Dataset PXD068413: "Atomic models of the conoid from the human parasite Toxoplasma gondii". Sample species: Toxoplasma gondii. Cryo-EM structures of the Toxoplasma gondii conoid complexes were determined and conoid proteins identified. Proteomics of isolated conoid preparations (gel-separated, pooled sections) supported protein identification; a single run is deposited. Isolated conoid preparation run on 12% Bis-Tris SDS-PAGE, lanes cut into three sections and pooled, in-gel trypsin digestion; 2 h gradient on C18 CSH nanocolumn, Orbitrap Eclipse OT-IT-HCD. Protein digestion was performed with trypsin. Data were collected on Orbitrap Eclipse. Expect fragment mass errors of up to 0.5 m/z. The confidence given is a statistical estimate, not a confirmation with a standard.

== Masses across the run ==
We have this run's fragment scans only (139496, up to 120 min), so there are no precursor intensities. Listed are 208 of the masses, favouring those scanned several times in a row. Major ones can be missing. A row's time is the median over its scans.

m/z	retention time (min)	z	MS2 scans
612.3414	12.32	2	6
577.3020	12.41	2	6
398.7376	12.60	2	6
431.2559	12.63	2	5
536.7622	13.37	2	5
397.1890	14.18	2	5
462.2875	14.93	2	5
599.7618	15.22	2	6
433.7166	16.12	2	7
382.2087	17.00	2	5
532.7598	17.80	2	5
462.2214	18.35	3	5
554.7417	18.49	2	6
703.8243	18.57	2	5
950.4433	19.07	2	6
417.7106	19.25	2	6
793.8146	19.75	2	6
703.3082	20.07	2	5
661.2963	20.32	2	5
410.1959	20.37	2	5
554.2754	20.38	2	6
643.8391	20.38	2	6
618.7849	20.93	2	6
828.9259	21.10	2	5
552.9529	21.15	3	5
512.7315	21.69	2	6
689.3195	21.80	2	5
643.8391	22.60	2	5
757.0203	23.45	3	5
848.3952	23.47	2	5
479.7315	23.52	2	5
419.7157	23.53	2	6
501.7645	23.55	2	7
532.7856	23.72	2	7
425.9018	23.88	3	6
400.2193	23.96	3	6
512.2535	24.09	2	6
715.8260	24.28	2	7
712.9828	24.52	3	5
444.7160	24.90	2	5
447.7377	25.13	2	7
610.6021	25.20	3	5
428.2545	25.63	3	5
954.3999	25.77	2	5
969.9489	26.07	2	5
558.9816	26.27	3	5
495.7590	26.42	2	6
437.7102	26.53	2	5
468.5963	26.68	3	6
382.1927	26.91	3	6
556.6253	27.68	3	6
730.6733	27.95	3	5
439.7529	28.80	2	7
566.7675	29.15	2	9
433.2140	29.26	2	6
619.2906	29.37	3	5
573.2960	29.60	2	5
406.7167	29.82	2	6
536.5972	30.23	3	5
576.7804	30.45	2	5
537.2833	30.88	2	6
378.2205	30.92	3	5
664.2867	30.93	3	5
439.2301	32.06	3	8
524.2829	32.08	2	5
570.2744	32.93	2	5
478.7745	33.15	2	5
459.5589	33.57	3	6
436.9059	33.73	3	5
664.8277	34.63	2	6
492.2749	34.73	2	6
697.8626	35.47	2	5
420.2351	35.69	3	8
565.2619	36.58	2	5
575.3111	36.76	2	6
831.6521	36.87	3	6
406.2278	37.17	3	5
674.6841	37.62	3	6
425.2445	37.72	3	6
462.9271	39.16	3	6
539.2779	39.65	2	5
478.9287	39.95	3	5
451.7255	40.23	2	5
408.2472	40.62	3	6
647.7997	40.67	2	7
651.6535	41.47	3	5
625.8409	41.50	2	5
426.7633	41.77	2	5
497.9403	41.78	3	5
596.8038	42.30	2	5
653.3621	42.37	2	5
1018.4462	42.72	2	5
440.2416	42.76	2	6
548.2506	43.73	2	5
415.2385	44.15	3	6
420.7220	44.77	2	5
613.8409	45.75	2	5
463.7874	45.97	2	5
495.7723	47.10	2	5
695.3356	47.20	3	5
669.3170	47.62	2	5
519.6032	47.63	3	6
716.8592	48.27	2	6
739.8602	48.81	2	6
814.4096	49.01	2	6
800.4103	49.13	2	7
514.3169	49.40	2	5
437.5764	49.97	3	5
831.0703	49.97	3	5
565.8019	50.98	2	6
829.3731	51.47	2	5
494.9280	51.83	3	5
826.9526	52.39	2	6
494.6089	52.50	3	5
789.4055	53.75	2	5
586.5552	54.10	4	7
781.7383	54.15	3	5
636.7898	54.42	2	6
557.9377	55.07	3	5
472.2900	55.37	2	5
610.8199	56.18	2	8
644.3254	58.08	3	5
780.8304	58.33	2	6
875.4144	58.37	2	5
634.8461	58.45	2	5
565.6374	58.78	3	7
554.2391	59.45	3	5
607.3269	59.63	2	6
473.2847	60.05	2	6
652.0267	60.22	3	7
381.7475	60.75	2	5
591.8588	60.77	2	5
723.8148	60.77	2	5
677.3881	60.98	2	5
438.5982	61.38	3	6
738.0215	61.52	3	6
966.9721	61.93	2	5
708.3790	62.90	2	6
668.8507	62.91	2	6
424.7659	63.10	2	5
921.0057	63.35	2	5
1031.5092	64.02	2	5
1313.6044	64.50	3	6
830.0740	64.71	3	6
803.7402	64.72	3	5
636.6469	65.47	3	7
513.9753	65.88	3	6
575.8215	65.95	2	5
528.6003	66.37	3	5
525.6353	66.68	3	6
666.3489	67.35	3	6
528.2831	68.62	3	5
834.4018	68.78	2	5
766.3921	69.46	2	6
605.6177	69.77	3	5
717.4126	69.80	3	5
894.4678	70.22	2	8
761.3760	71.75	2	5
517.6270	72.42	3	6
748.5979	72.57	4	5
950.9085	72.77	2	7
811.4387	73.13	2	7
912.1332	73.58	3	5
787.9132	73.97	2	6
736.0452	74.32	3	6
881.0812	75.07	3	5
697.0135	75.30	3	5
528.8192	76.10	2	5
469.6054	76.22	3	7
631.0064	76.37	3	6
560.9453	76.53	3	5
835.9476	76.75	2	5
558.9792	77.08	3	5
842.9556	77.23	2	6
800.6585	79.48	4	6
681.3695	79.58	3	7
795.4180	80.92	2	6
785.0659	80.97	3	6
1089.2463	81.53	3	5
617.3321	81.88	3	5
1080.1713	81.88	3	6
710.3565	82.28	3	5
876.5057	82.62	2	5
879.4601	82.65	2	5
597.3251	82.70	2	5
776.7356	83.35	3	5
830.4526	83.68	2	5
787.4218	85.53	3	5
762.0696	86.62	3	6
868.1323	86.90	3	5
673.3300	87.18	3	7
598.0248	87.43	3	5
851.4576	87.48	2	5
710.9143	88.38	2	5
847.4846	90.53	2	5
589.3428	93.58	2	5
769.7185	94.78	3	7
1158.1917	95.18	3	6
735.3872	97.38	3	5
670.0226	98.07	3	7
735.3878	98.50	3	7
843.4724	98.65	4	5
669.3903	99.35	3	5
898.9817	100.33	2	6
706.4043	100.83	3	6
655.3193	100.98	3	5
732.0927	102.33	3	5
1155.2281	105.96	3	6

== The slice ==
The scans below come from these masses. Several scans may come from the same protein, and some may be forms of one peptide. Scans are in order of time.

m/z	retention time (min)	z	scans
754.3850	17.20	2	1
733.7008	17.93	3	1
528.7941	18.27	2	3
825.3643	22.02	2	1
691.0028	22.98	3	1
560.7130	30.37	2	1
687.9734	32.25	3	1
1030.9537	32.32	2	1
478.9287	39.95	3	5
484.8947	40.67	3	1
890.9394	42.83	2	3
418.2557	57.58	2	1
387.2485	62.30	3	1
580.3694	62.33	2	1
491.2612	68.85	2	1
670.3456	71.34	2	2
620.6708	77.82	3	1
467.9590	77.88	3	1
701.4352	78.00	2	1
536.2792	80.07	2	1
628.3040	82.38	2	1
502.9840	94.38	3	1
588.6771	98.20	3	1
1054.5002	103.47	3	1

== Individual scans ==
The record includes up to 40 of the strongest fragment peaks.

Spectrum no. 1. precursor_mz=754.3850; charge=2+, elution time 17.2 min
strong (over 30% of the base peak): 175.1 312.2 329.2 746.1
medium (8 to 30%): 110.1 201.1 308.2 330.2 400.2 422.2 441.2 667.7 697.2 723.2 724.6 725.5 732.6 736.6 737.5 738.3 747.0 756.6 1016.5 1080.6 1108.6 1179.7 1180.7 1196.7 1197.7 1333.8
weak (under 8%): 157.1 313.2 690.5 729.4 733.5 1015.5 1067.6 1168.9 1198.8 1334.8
Suggested sequence: RGDAPAVLTGEEHR 90%
Fragment annotation:
| m/z | ion |
|---|---|
| 110.1 | Imm-H |
| 157.1 | y1-H2O |
| 175.1 | y1 |
| 312.2 | y2 |
| 329.2 | b3 |
| 400.2 | b4 |
| 441.2 | y3 |
| 667.7 | b13^2+ or y13-H2O^2+ |
| 1067.6 | b11 |
| 1108.6 | y10 |
| 1179.7 | y11 |
| 1180.7 | y11 isotope |
| 1196.7 | b12 |
| 1197.7 | b12 isotope |
| 1333.8 | b13 |
| 1334.8 | b13 isotope |

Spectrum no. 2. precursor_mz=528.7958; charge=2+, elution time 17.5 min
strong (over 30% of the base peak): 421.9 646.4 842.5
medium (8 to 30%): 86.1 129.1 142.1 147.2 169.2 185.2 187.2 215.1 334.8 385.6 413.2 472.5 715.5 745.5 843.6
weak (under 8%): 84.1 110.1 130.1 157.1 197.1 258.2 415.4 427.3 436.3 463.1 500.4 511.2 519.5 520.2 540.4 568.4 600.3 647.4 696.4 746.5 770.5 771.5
Suggested sequence: LTPVSHFQK 99%
Fragment annotation:
| m/z | ion |
|---|---|
| 110.1 | Imm-H |
| 129.1 | y1-H2O |
| 147.2 | y1 |
| 187.2 | a2 |
| 197.1 | b2-H2O |
| 215.1 | b2 |
| 258.2 | y2-NH3 |
| 421.9 | y7^2+ |
| 472.5 | y8^2+ |
| 646.4 | y5 |
| 647.4 | y5 isotope |
| 745.5 | y6 |
| 746.5 | y6 isotope |
| 842.5 | y7 |
| 843.6 | y7 isotope |

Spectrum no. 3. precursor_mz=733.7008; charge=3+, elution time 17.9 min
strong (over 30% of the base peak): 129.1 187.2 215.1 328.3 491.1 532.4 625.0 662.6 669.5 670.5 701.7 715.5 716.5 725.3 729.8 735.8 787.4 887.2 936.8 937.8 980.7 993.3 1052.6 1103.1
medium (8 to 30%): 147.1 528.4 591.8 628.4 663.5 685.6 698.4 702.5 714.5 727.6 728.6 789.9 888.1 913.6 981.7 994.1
Suggested sequence: TLLVGHEAEADSRDEAETKK 90%
Fragment annotation:
| m/z | ion |
|---|---|
| 129.1 | y1-H2O |
| 147.1 | y1 |
| 187.2 | a2 |
| 215.1 | b2 |
| 328.3 | b3 |
| 532.4 | y9^2+ |
| 591.8 | y16^3+ |
| 625.0 | y17^3+ or y11^2+ |
| 662.6 | y18^3+ |
| 725.3 | y13^2+ |
| 727.6 | parent-H2O^3+ |
| 789.9 | y14^2+ |
| 887.2 | y16^2+ |
| 936.8 | y17^2+ |
| 993.3 | y18^2+ |

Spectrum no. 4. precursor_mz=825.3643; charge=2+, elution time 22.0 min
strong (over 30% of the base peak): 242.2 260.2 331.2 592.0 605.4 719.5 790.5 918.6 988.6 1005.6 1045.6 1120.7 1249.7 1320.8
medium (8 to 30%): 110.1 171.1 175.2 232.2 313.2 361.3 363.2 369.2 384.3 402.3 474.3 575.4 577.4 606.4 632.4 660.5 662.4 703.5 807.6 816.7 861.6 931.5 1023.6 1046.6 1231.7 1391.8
Suggested sequence: (pyro)-QAGEVHGPGDSPGDTSR 99%
Fragment annotation:
| m/z | ion |
|---|---|
| 110.1 | Imm-H |
| 175.2 | y1 |
| 363.2 | y3 |
| 369.2 | b4 |
| 577.4 | a6 |
| 592.0 | y12^2+ |
| 605.4 | b6 |
| 606.4 | b6 isotope |
| 632.4 | y6 |
| 662.4 | b7 |
| 719.5 | y7 |
| 816.7 | parent-H2O^2+ |
| 931.5 | b10 |
| 988.6 | y10 |
| 1045.6 | y11 |
| 1046.6 | y11 isotope |

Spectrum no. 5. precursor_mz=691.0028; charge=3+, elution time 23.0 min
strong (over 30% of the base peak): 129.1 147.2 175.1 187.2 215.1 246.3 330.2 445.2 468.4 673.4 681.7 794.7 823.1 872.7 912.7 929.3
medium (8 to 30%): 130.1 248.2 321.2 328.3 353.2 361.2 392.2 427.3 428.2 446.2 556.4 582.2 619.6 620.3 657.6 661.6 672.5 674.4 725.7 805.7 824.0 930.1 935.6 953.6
Relative to scan 3, this peptide measures about 128.09 Da lighter. The peaks in common include that scan's b2, b3 and y1. Moved by the same mass, divided by the ion's charge: scan 3's y9^2+ to 468.4 (y8^2+ here), y13^2+ to 661.6 (y12^2+ here), y14^2+ to 725.7 (y13^2+ here), y16^2+ to 823.1 (y15^2+ here), y17^2+ to 872.7 (y16^2+ here).
Suggested sequence: TLLVGHEAEADSRDEAETK 99%
Fragment annotation:
| m/z | ion |
|---|---|
| 129.1 | y1-H2O |
| 147.2 | y1 |
| 187.2 | a2 |
| 215.1 | b2 |
| 248.2 | y2 |
| 328.3 | b3 |
| 427.3 | b4 |
| 468.4 | y8^2+ |
| 582.2 | y16^3+ |
| 657.6 | y18^3+ |
| 661.6 | y12^2+ |
| 725.7 | y13^2+ |
| 794.7 | y14^2+ |
| 823.1 | y15^2+ |
| 872.7 | y16^2+ |
| 912.7 | b17^2+ |
| 929.3 | y17^2+ |
| 935.6 | y8 |

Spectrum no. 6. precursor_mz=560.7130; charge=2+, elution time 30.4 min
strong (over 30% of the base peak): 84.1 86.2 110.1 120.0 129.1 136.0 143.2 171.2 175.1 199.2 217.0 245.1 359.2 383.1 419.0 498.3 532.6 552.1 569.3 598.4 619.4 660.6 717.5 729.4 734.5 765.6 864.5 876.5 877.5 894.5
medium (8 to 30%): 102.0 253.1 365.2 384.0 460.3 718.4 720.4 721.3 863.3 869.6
Suggested sequence: DEFC(cam)AYC(cam)R 99%
Fragment annotation:
| m/z | ion |
|---|---|
| 120.0 | Imm-F |
| 136.0 | Imm-Y |
| 175.1 | y1 |
| 217.0 | a2 |
| 245.1 | b2 |
| 365.2 | y5^2+ |
| 498.3 | y3 |
| 569.3 | y4 |
| 729.4 | y5 |
| 876.5 | y6 |
| 877.5 | y6 isotope |

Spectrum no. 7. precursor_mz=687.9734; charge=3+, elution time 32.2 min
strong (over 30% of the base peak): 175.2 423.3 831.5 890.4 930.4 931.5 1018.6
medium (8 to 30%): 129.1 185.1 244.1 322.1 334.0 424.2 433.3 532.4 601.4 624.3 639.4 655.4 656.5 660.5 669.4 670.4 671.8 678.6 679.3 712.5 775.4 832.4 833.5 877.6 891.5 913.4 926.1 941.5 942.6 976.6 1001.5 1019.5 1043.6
Suggested sequence: ERGEEDDVIQDDQVEER selected as M+1 99%
Fragment annotation:
| m/z | ion |
|---|---|
| 175.2 | y1 |
| 433.3 | y3 |
| 532.4 | y4 |
| 601.4 | b5 |
| 660.5 | y5 |
| 775.4 | y6 |
| 831.5 | b7 |
| 832.4 | b7 isotope |
| 890.4 | y7 |
| 891.5 | y7 isotope |
| 913.4 | b8-NH3 |
| 930.4 | b8 |
| 931.5 | b8 isotope |
| 1001.5 | y8-NH3 |
| 1018.6 | y8 |
| 1019.5 | y8 isotope |
| 1043.6 | b9 |

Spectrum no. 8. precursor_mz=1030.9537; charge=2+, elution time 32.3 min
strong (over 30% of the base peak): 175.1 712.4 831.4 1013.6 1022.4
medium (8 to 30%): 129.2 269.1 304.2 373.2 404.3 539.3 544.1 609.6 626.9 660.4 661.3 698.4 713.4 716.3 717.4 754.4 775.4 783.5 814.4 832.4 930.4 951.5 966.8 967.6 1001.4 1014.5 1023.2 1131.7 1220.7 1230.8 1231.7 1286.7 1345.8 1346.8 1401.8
Suggested sequence: ERGEEDDVIQDDQVEER 99%
Fragment annotation:
| m/z | ion |
|---|---|
| 175.1 | y1 |
| 269.1 | b2-NH3 |
| 304.2 | y2 |
| 660.4 | y5 |
| 661.3 | y5 isotope |
| 698.4 | b6-H2O |
| 716.3 | b6 |
| 775.4 | y6 |
| 814.4 | b7-NH3 |
| 831.4 | b7 |
| 832.4 | b7 isotope |
| 930.4 | b8 |
| 966.8 | y16^2+ |
| 1001.4 | y8-NH3 |
| 1022.4 | parent-H2O^2+ |
| 1131.7 | y9 |
| 1230.8 | y10 |
| 1286.7 | b11 |
| 1345.8 | y11 |
| 1346.8 | y11 isotope |
| 1401.8 | b12 |

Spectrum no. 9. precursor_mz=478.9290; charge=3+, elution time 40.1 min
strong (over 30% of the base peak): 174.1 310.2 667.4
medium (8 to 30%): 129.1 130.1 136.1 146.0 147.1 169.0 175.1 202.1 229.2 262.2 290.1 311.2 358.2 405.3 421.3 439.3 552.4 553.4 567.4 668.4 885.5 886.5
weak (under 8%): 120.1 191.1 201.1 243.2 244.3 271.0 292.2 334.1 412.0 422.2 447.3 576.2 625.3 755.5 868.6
Suggested sequence: KAAASGIPNPAYFK 65%
Fragment annotation:
| m/z | ion |
|---|---|
| 120.1 | Imm-F |
| 129.1 | y1-H2O |
| 136.1 | Imm-Y |
| 147.1 | y1 |
| 229.2 | y3^2+ |
| 243.2 | a3 |
| 271.0 | b3 |
| 439.3 | y3-H2O |
| 625.3 | y5 |

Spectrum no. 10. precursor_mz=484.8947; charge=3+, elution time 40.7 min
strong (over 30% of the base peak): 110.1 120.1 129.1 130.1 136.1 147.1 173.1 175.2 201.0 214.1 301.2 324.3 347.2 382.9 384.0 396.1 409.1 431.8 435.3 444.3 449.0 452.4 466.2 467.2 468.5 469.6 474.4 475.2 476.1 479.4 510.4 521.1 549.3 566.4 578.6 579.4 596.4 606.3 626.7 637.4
Suggested sequence: no reliable match

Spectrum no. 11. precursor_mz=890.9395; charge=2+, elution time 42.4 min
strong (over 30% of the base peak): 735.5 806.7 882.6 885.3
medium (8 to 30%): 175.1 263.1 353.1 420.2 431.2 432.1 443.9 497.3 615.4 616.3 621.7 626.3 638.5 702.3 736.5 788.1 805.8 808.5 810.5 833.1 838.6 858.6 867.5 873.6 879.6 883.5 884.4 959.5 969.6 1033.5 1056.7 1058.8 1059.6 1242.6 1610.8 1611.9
Suggested sequence: TSSSSTSSSSFPPPAVVR 90%
Fragment annotation:
| m/z | ion |
|---|---|
| 175.1 | y1 |
| 638.5 | y6 |
| 735.5 | y7 |
| 736.5 | y7 isotope |
| 788.1 | y16-H2O^2+ |
| 882.6 | y8 |
| 883.5 | y8 isotope |
| 969.6 | y9 |
| 1056.7 | y10 |

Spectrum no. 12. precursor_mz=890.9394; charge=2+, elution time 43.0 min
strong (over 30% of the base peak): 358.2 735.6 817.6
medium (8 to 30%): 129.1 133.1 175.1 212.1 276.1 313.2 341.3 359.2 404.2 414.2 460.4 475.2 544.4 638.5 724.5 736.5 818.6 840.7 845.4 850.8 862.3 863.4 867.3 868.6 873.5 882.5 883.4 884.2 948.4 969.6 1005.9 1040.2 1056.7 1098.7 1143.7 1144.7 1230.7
The same precursor as scan 11. Shared peaks include that scan's y1, y6, y7, y9 and y10.
Suggested sequence: TSSSSTSSSSFPPPAVVR 99%
Fragment annotation:
| m/z | ion |
|---|---|
| 175.1 | y1 |
| 276.1 | b3 |
| 638.5 | y6 |
| 735.6 | y7 |
| 736.5 | y7 isotope |
| 840.7 | y17^2+ |
| 969.6 | y9 |
| 1056.7 | y10 |
| 1143.7 | y11 |
| 1144.7 | y11 isotope |
| 1230.7 | y12 |

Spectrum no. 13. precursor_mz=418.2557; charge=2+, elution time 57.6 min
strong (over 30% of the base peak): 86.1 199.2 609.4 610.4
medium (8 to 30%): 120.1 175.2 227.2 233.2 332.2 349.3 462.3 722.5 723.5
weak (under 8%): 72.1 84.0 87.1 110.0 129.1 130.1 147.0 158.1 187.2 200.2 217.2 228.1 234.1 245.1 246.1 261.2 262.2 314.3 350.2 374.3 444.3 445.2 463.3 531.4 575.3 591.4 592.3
Suggested sequence: LLFLSSR 98%
Fragment annotation:
| m/z | ion |
|---|---|
| 120.1 | Imm-F |
| 158.1 | y1-NH3 |
| 175.2 | y1 |
| 199.2 | a2 |
| 227.2 | b2 |
| 245.1 | y2-NH3 |
| 262.2 | y2 |
| 332.2 | y3-NH3 |
| 349.3 | y3 |
| 350.2 | y3 isotope |
| 374.3 | b3 |
| 444.3 | y4-H2O |
| 445.2 | y4-NH3 |
| 462.3 | y4 |
| 463.3 | y4 isotope |
| 591.4 | y5-H2O |
| 609.4 | y5 |
| 610.4 | y5 isotope |
| 722.5 | y6 |
| 723.5 | y6 isotope |

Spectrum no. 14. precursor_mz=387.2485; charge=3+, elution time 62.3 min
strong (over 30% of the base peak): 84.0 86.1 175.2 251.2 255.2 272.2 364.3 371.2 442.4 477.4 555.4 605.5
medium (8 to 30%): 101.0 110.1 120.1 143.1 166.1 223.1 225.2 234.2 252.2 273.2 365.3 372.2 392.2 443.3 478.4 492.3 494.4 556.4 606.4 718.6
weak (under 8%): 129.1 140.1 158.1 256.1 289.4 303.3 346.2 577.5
Suggested sequence: IHLLQLAVPR 99%
Fragment annotation:
| m/z | ion |
|---|---|
| 86.1 | Imm-L/I |
| 110.1 | Imm-H |
| 158.1 | y1-NH3 |
| 175.2 | y1 |
| 223.1 | a2 |
| 251.2 | b2 |
| 255.2 | y2-NH3 |
| 272.2 | y2 |
| 303.3 | b5^2+ |
| 346.2 | b3-H2O |
| 364.3 | b3 |
| 365.3 | b3 isotope |
| 371.2 | y3 |
| 372.2 | y3 isotope |
| 442.4 | y4 |
| 443.3 | y4 isotope |
| 477.4 | b4 |
| 478.4 | b4 isotope |
| 555.4 | y5 |
| 556.4 | y5 isotope |
| 605.5 | b5 |
| 606.4 | b5 isotope |
| 718.6 | b6 |

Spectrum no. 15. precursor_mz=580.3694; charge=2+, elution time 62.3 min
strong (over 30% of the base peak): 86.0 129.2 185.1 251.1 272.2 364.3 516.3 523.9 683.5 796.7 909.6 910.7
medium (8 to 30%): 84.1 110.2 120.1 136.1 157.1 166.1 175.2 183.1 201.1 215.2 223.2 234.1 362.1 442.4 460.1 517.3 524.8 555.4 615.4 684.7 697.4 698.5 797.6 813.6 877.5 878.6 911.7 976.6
Same neutral mass as scan 14, at another charge and at about the same time. Recurring here: that scan's b2, b3, y1, y2, y4 and y5.
Suggested sequence: IHLLQLAVPR 99%
Fragment annotation:
| m/z | ion |
|---|---|
| 110.2 | Imm-H |
| 157.1 | y1-H2O |
| 175.2 | y1 |
| 223.2 | a2 |
| 234.1 | b2-NH3 |
| 251.1 | b2 |
| 272.2 | y2 |
| 364.3 | b3 |
| 442.4 | y4 |
| 523.9 | y9^2+ |
| 555.4 | y5 |
| 683.5 | y6 |
| 684.7 | y6 isotope |
| 796.7 | y7 |
| 797.6 | y7 isotope |
| 909.6 | y8 |
| 910.7 | y8 isotope |

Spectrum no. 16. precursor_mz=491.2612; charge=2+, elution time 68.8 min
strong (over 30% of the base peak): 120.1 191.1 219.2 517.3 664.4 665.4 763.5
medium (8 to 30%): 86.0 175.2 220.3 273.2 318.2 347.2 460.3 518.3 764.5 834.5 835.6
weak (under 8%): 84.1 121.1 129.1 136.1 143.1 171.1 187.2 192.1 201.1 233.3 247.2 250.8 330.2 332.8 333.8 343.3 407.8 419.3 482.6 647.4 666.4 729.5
Suggested sequence: FAVFGLGDR 99%
Fragment annotation:
| m/z | ion |
|---|---|
| 86.0 | Imm-L/I |
| 175.2 | y1 |
| 191.1 | a2 |
| 201.1 | b2-H2O |
| 219.2 | b2 |
| 273.2 | y2-NH3 |
| 318.2 | b3 |
| 330.2 | y3-NH3 |
| 332.8 | y6^2+ |
| 347.2 | y3 |
| 460.3 | y4 |
| 517.3 | y5 |
| 518.3 | y5 isotope |
| 647.4 | y6-NH3 |
| 664.4 | y6 |
| 665.4 | y6 isotope |
| 763.5 | y7 |
| 764.5 | y7 isotope |
| 834.5 | y8 |
| 835.6 | y8 isotope |

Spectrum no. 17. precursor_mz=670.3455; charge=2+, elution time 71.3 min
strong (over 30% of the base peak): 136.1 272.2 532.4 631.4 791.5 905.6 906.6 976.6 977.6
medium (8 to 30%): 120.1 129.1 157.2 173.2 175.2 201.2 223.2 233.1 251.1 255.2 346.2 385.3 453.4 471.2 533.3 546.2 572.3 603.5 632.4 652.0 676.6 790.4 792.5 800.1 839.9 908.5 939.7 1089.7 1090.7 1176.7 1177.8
Suggested sequence: YSIANC(cam)VFLPR 99%
Fragment annotation:
| m/z | ion |
|---|---|
| 120.1 | Imm-F |
| 157.2 | y1-H2O |
| 175.2 | y1 |
| 223.2 | a2 |
| 233.1 | b2-H2O |
| 251.1 | b2 |
| 255.2 | y2-NH3 |
| 272.2 | y2 |
| 346.2 | b3-H2O |
| 385.3 | y3 |
| 453.4 | y7^2+ |
| 532.4 | y4 |
| 533.3 | y4 isotope |
| 631.4 | y5 |
| 632.4 | y5 isotope |
| 790.4 | b7-H2O |
| 791.5 | y6 |
| 792.5 | y6 isotope |
| 905.6 | y7 |
| 906.6 | y7 isotope |
| 976.6 | y8 |
| 977.6 | y8 isotope |
| 1089.7 | y9 |
| 1090.7 | y9 isotope |
| 1176.7 | y10 |
| 1177.8 | y10 isotope |

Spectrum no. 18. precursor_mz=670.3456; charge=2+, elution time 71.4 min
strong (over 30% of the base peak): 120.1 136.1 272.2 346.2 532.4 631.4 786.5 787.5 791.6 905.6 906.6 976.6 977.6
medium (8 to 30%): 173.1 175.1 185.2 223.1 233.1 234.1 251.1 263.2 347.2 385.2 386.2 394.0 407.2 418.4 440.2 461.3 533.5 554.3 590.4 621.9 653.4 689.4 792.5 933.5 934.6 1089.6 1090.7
The same precursor as scan 17 and at about the same time. Shared peaks include scan 17's y2, y3, y4, y5, y6, y7, y8 and y9.
Suggested sequence: YSIANC(cam)VFLPR 99%
Fragment annotation:
| m/z | ion |
|---|---|
| 120.1 | Imm-F |
| 175.1 | y1 |
| 223.1 | a2 |
| 233.1 | b2-H2O |
| 251.1 | b2 |
| 272.2 | y2 |
| 346.2 | b3-H2O |
| 385.2 | y3 |
| 407.2 | a4 |
| 532.4 | y4 |
| 533.5 | y4 isotope |
| 631.4 | y5 |
| 791.6 | y6 |
| 792.5 | y6 isotope |
| 905.6 | y7 |
| 906.6 | y7 isotope |
| 976.6 | y8 |
| 977.6 | y8 isotope |
| 1089.6 | y9 |

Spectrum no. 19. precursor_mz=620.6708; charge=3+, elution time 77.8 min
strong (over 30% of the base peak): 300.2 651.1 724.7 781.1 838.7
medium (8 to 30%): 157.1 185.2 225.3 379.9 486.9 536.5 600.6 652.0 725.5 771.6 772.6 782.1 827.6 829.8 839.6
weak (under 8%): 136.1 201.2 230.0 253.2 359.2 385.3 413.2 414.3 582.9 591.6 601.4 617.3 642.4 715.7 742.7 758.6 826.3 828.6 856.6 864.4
Suggested sequence: ALDLFTQVVDVSGRPSR 99%
Fragment annotation:
| m/z | ion |
|---|---|
| 157.1 | a2 or y1-H2O |
| 185.2 | b2 |
| 300.2 | b3 |
| 359.2 | y3 |
| 379.9 | y7^2+ |
| 385.3 | a4 |
| 413.2 | b4 |
| 486.9 | y9^2+ |
| 536.5 | y10^2+ |
| 600.6 | y11^2+ |
| 651.1 | y12^2+ |
| 724.7 | y13^2+ |
| 758.6 | y7 |
| 781.1 | y14^2+ |
| 838.7 | y15^2+ |

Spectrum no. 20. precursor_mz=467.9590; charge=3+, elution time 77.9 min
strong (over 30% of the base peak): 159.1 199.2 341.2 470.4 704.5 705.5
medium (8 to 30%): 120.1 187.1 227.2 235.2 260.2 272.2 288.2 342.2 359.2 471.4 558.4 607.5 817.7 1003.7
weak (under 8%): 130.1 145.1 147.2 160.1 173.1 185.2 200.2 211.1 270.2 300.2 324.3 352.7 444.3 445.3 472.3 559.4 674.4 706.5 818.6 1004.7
Suggested sequence: LLATWIPHPLLK 99%
Fragment annotation:
| m/z | ion |
|---|---|
| 130.1 | y1-NH3 |
| 147.2 | y1 |
| 159.1 | Imm-W |
| 187.1 | y3^2+ |
| 199.2 | a2 |
| 227.2 | b2 |
| 260.2 | y2 |
| 270.2 | a3 |
| 352.7 | y6^2+ |
| 470.4 | y4 |
| 471.4 | y4 isotope |
| 607.5 | y5 |
| 704.5 | y6 |
| 705.5 | y6 isotope |
| 817.7 | y7 |
| 818.6 | y7 isotope |
| 1003.7 | y8 |
| 1004.7 | y8 isotope |

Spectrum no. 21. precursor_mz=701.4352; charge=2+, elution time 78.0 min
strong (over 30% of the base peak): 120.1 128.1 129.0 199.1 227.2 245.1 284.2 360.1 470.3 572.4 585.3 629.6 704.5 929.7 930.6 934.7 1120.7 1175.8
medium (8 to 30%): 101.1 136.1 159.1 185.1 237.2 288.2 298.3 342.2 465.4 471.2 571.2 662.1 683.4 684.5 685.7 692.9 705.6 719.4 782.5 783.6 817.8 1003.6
The same neutral mass as scan 20, in a different charge state and at about the same time. The peaks in common include scan 20's b2, y4, y6, y7 and y8.
Suggested sequence: LLATWIPHPLLK 99%
Fragment annotation:
| m/z | ion |
|---|---|
| 159.1 | Imm-W |
| 199.1 | a2 |
| 227.2 | b2 |
| 298.3 | b3 |
| 470.3 | y4 |
| 585.3 | b5 |
| 704.5 | y6 |
| 705.6 | y6 isotope |
| 817.8 | y7 |
| 1003.6 | y8 |
| 1175.8 | y10 |

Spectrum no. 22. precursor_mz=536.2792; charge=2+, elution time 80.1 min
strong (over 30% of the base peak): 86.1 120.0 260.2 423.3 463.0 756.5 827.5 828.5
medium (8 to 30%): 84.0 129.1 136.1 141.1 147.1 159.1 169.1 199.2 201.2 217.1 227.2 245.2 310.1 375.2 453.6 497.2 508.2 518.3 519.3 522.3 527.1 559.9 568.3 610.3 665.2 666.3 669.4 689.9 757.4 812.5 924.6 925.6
Suggested sequence: FPASFFDLK 99%
Fragment annotation:
| m/z | ion |
|---|---|
| 86.1 | Imm-L/I |
| 129.1 | y1-H2O |
| 147.1 | y1 |
| 217.1 | a2 |
| 227.2 | b2-H2O |
| 245.2 | b2 |
| 260.2 | y2 |
| 375.2 | y3 |
| 463.0 | y8^2+ |
| 522.3 | y4 |
| 669.4 | y5 |
| 756.5 | y6 |
| 757.4 | y6 isotope |
| 812.5 | b7 |
| 827.5 | y7 |
| 828.5 | y7 isotope |
| 924.6 | y8 |
| 925.6 | y8 isotope |

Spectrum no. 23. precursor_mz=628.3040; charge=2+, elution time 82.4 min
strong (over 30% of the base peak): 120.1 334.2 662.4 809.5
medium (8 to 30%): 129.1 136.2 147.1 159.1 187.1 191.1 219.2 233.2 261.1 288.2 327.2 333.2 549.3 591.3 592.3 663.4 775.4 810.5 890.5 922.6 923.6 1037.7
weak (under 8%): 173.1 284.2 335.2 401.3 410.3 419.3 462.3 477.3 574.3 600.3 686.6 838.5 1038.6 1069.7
Suggested sequence: ADFLFAEEWK 99%
Fragment annotation:
| m/z | ion |
|---|---|
| 120.1 | Imm-F |
| 129.1 | y1-H2O |
| 147.1 | y1 |
| 187.1 | b2 |
| 333.2 | y2 |
| 334.2 | b3 |
| 419.3 | a4 |
| 462.3 | y3 |
| 574.3 | y4-NH3 |
| 591.3 | y4 |
| 662.4 | y5 |
| 663.4 | y5 isotope |
| 809.5 | y6 |
| 810.5 | y6 isotope |
| 922.6 | y7 |
| 923.6 | y7 isotope |
| 1069.7 | y8 |

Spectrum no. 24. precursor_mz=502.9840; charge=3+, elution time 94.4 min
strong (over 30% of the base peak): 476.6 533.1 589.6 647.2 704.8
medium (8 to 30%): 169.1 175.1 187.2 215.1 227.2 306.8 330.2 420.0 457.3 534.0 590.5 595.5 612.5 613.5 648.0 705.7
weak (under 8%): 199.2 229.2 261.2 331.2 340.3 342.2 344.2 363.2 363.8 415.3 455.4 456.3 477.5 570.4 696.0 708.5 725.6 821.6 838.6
Suggested sequence: VDDLLLLLPALRR 99%
Fragment annotation:
| m/z | ion |
|---|---|
| 175.1 | y1 |
| 187.2 | a2 |
| 215.1 | b2 |
| 306.8 | y5^2+ |
| 330.2 | b3 |
| 363.2 | y6^2+ |
| 415.3 | a4 |
| 420.0 | y7^2+ |
| 476.6 | y8^2+ |
| 533.1 | y9^2+ |
| 589.6 | y10^2+ |
| 595.5 | y5-NH3 |
| 612.5 | y5 |
| 613.5 | y5 isotope |
| 647.2 | y11^2+ |
| 704.8 | y12^2+ |
| 708.5 | y6-NH3 |
| 725.6 | y6 |
| 821.6 | y7-NH3 |
| 838.6 | y7 |

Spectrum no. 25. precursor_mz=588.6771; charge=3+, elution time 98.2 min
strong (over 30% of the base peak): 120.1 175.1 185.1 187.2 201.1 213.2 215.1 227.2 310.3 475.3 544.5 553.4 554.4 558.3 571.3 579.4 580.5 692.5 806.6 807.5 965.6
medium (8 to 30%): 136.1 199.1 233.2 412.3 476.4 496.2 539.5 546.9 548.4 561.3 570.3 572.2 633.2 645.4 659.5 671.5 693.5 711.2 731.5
Suggested sequence: LTLAFLDALNLPVHAR 90%
Fragment annotation:
| m/z | ion |
|---|---|
| 120.1 | Imm-F |
| 175.1 | y1 |
| 187.2 | a2 |
| 215.1 | b2 |
| 310.3 | b3-H2O |
| 496.2 | y9^2+ |
| 553.4 | y10^2+ |
| 561.3 | y5-H2O |
| 579.4 | y5 |
| 633.2 | b12-H2O^2+ |
| 659.5 | b6 |
| 692.5 | y6 |
| 806.6 | y7 |

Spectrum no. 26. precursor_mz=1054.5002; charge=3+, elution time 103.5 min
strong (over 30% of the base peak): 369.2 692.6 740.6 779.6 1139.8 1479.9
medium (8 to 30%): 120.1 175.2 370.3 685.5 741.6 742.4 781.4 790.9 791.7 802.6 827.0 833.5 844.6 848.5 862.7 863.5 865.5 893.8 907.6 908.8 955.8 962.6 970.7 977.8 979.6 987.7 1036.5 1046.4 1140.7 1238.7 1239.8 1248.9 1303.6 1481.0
Suggested sequence: EESASDDEVEETLFTPGSVC(cam)SISPLLPPR 90%
Fragment annotation:
| m/z | ion |
|---|---|
| 120.1 | Imm-F |
| 175.2 | y1 |
| 369.2 | y3 |
| 370.3 | y3 isotope |
| 692.6 | y6 |
| 740.6 | y14^2+ |
| 779.6 | y7 |
| 863.5 | b8 |
| 979.6 | y9 |
| 1036.5 | y19^2+ |
| 1139.8 | y10 |
| 1140.7 | y10 isotope |
| 1238.7 | y11 |
| 1239.8 | y11 isotope |
| 1303.6 | b12-H2O |
| 1479.9 | y14 |
| 1481.0 | y14 isotope |

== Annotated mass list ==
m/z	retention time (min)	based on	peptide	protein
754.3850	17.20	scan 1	RGDAPAVLTGEEHR	Flavodoxin domain-containing protein (A0A7J6JV15)
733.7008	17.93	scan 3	TLLVGHEAEADSRDEAETKK	Calreticulin family protein (A0A7J6JVL0)
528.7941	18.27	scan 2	LTPVSHFQK	Flavodoxin domain-containing protein (A0A7J6JV15)
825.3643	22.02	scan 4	(pyro)-QAGEVHGPGDSPGDTSR	Calreticulin family protein (A0A7J6JVL0)
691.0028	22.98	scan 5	TLLVGHEAEADSRDEAETK	Calreticulin family protein (A0A7J6JVL0)
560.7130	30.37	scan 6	DEFC(cam)AYC(cam)R	Flavodoxin domain-containing protein (A0A7J6JV15)
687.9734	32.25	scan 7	ERGEEDDVIQDDQVEER selected as M+1	Calreticulin family protein (A0A7J6JVL0)
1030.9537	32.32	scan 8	ERGEEDDVIQDDQVEER	Calreticulin family protein (A0A7J6JVL0)
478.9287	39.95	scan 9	KAAASGIPNPAYFK (uncertain)	Calreticulin family protein (A0A7J6JVL0), if the peptide is right
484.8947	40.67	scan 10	unlabelled	-
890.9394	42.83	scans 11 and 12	TSSSSTSSSSFPPPAVVR	Flavodoxin domain-containing protein (A0A7J6JV15)
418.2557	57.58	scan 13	LLFLSSR	Flavodoxin domain-containing protein (A0A7J6JV15)
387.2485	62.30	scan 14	IHLLQLAVPR	Flavodoxin domain-containing protein (A0A7J6JV15)
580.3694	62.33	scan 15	IHLLQLAVPR	Flavodoxin domain-containing protein (A0A7J6JV15)
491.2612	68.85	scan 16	FAVFGLGDR	Flavodoxin domain-containing protein (A0A7J6JV15)
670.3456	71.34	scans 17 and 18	YSIANC(cam)VFLPR	Flavodoxin domain-containing protein (A0A7J6JV15)
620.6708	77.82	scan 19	ALDLFTQVVDVSGRPSR	Flavodoxin domain-containing protein (A0A7J6JV15)
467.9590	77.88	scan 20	LLATWIPHPLLK	Flavodoxin domain-containing protein (A0A7J6JV15)
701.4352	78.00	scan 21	LLATWIPHPLLK	Flavodoxin domain-containing protein (A0A7J6JV15)
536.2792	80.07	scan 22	FPASFFDLK	Flavodoxin domain-containing protein (A0A7J6JV15)
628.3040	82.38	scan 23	ADFLFAEEWK	Flavodoxin domain-containing protein (A0A7J6JV15)
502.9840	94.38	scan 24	VDDLLLLLPALRR	Flavodoxin domain-containing protein (A0A7J6JV15)
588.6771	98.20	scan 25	LTLAFLDALNLPVHAR	Flavodoxin domain-containing protein (A0A7J6JV15)
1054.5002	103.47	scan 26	EESASDDEVEETLFTPGSVC(cam)SISPLLPPR	Flavodoxin domain-containing protein (A0A7J6JV15)

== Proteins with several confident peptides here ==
- Scans 1, 2, 6, 11, 12, 13, 14, 15, 16, 17, 18, 19, 20, 21, 22, 23, 24, 25 and 26: 15 peptides of Flavodoxin domain-containing protein (TGRH88_063060, A0A7J6JV15). These scans cover residues 148-178, 244-252, 420-438, 457-501, 506-519, 547-563, 568-579, 582-588, 594-601, 672-682, 817-825 and 901-910 of its 1027 residues.
- Scans 3, 4, 5, 7 and 8: 4 peptides of Calreticulin family protein (TGRH88_049850, A0A7J6JVL0). These scans cover residues 96-112, 143-159 and 395-414 of its 578 residues. Scan 9 may belong here too.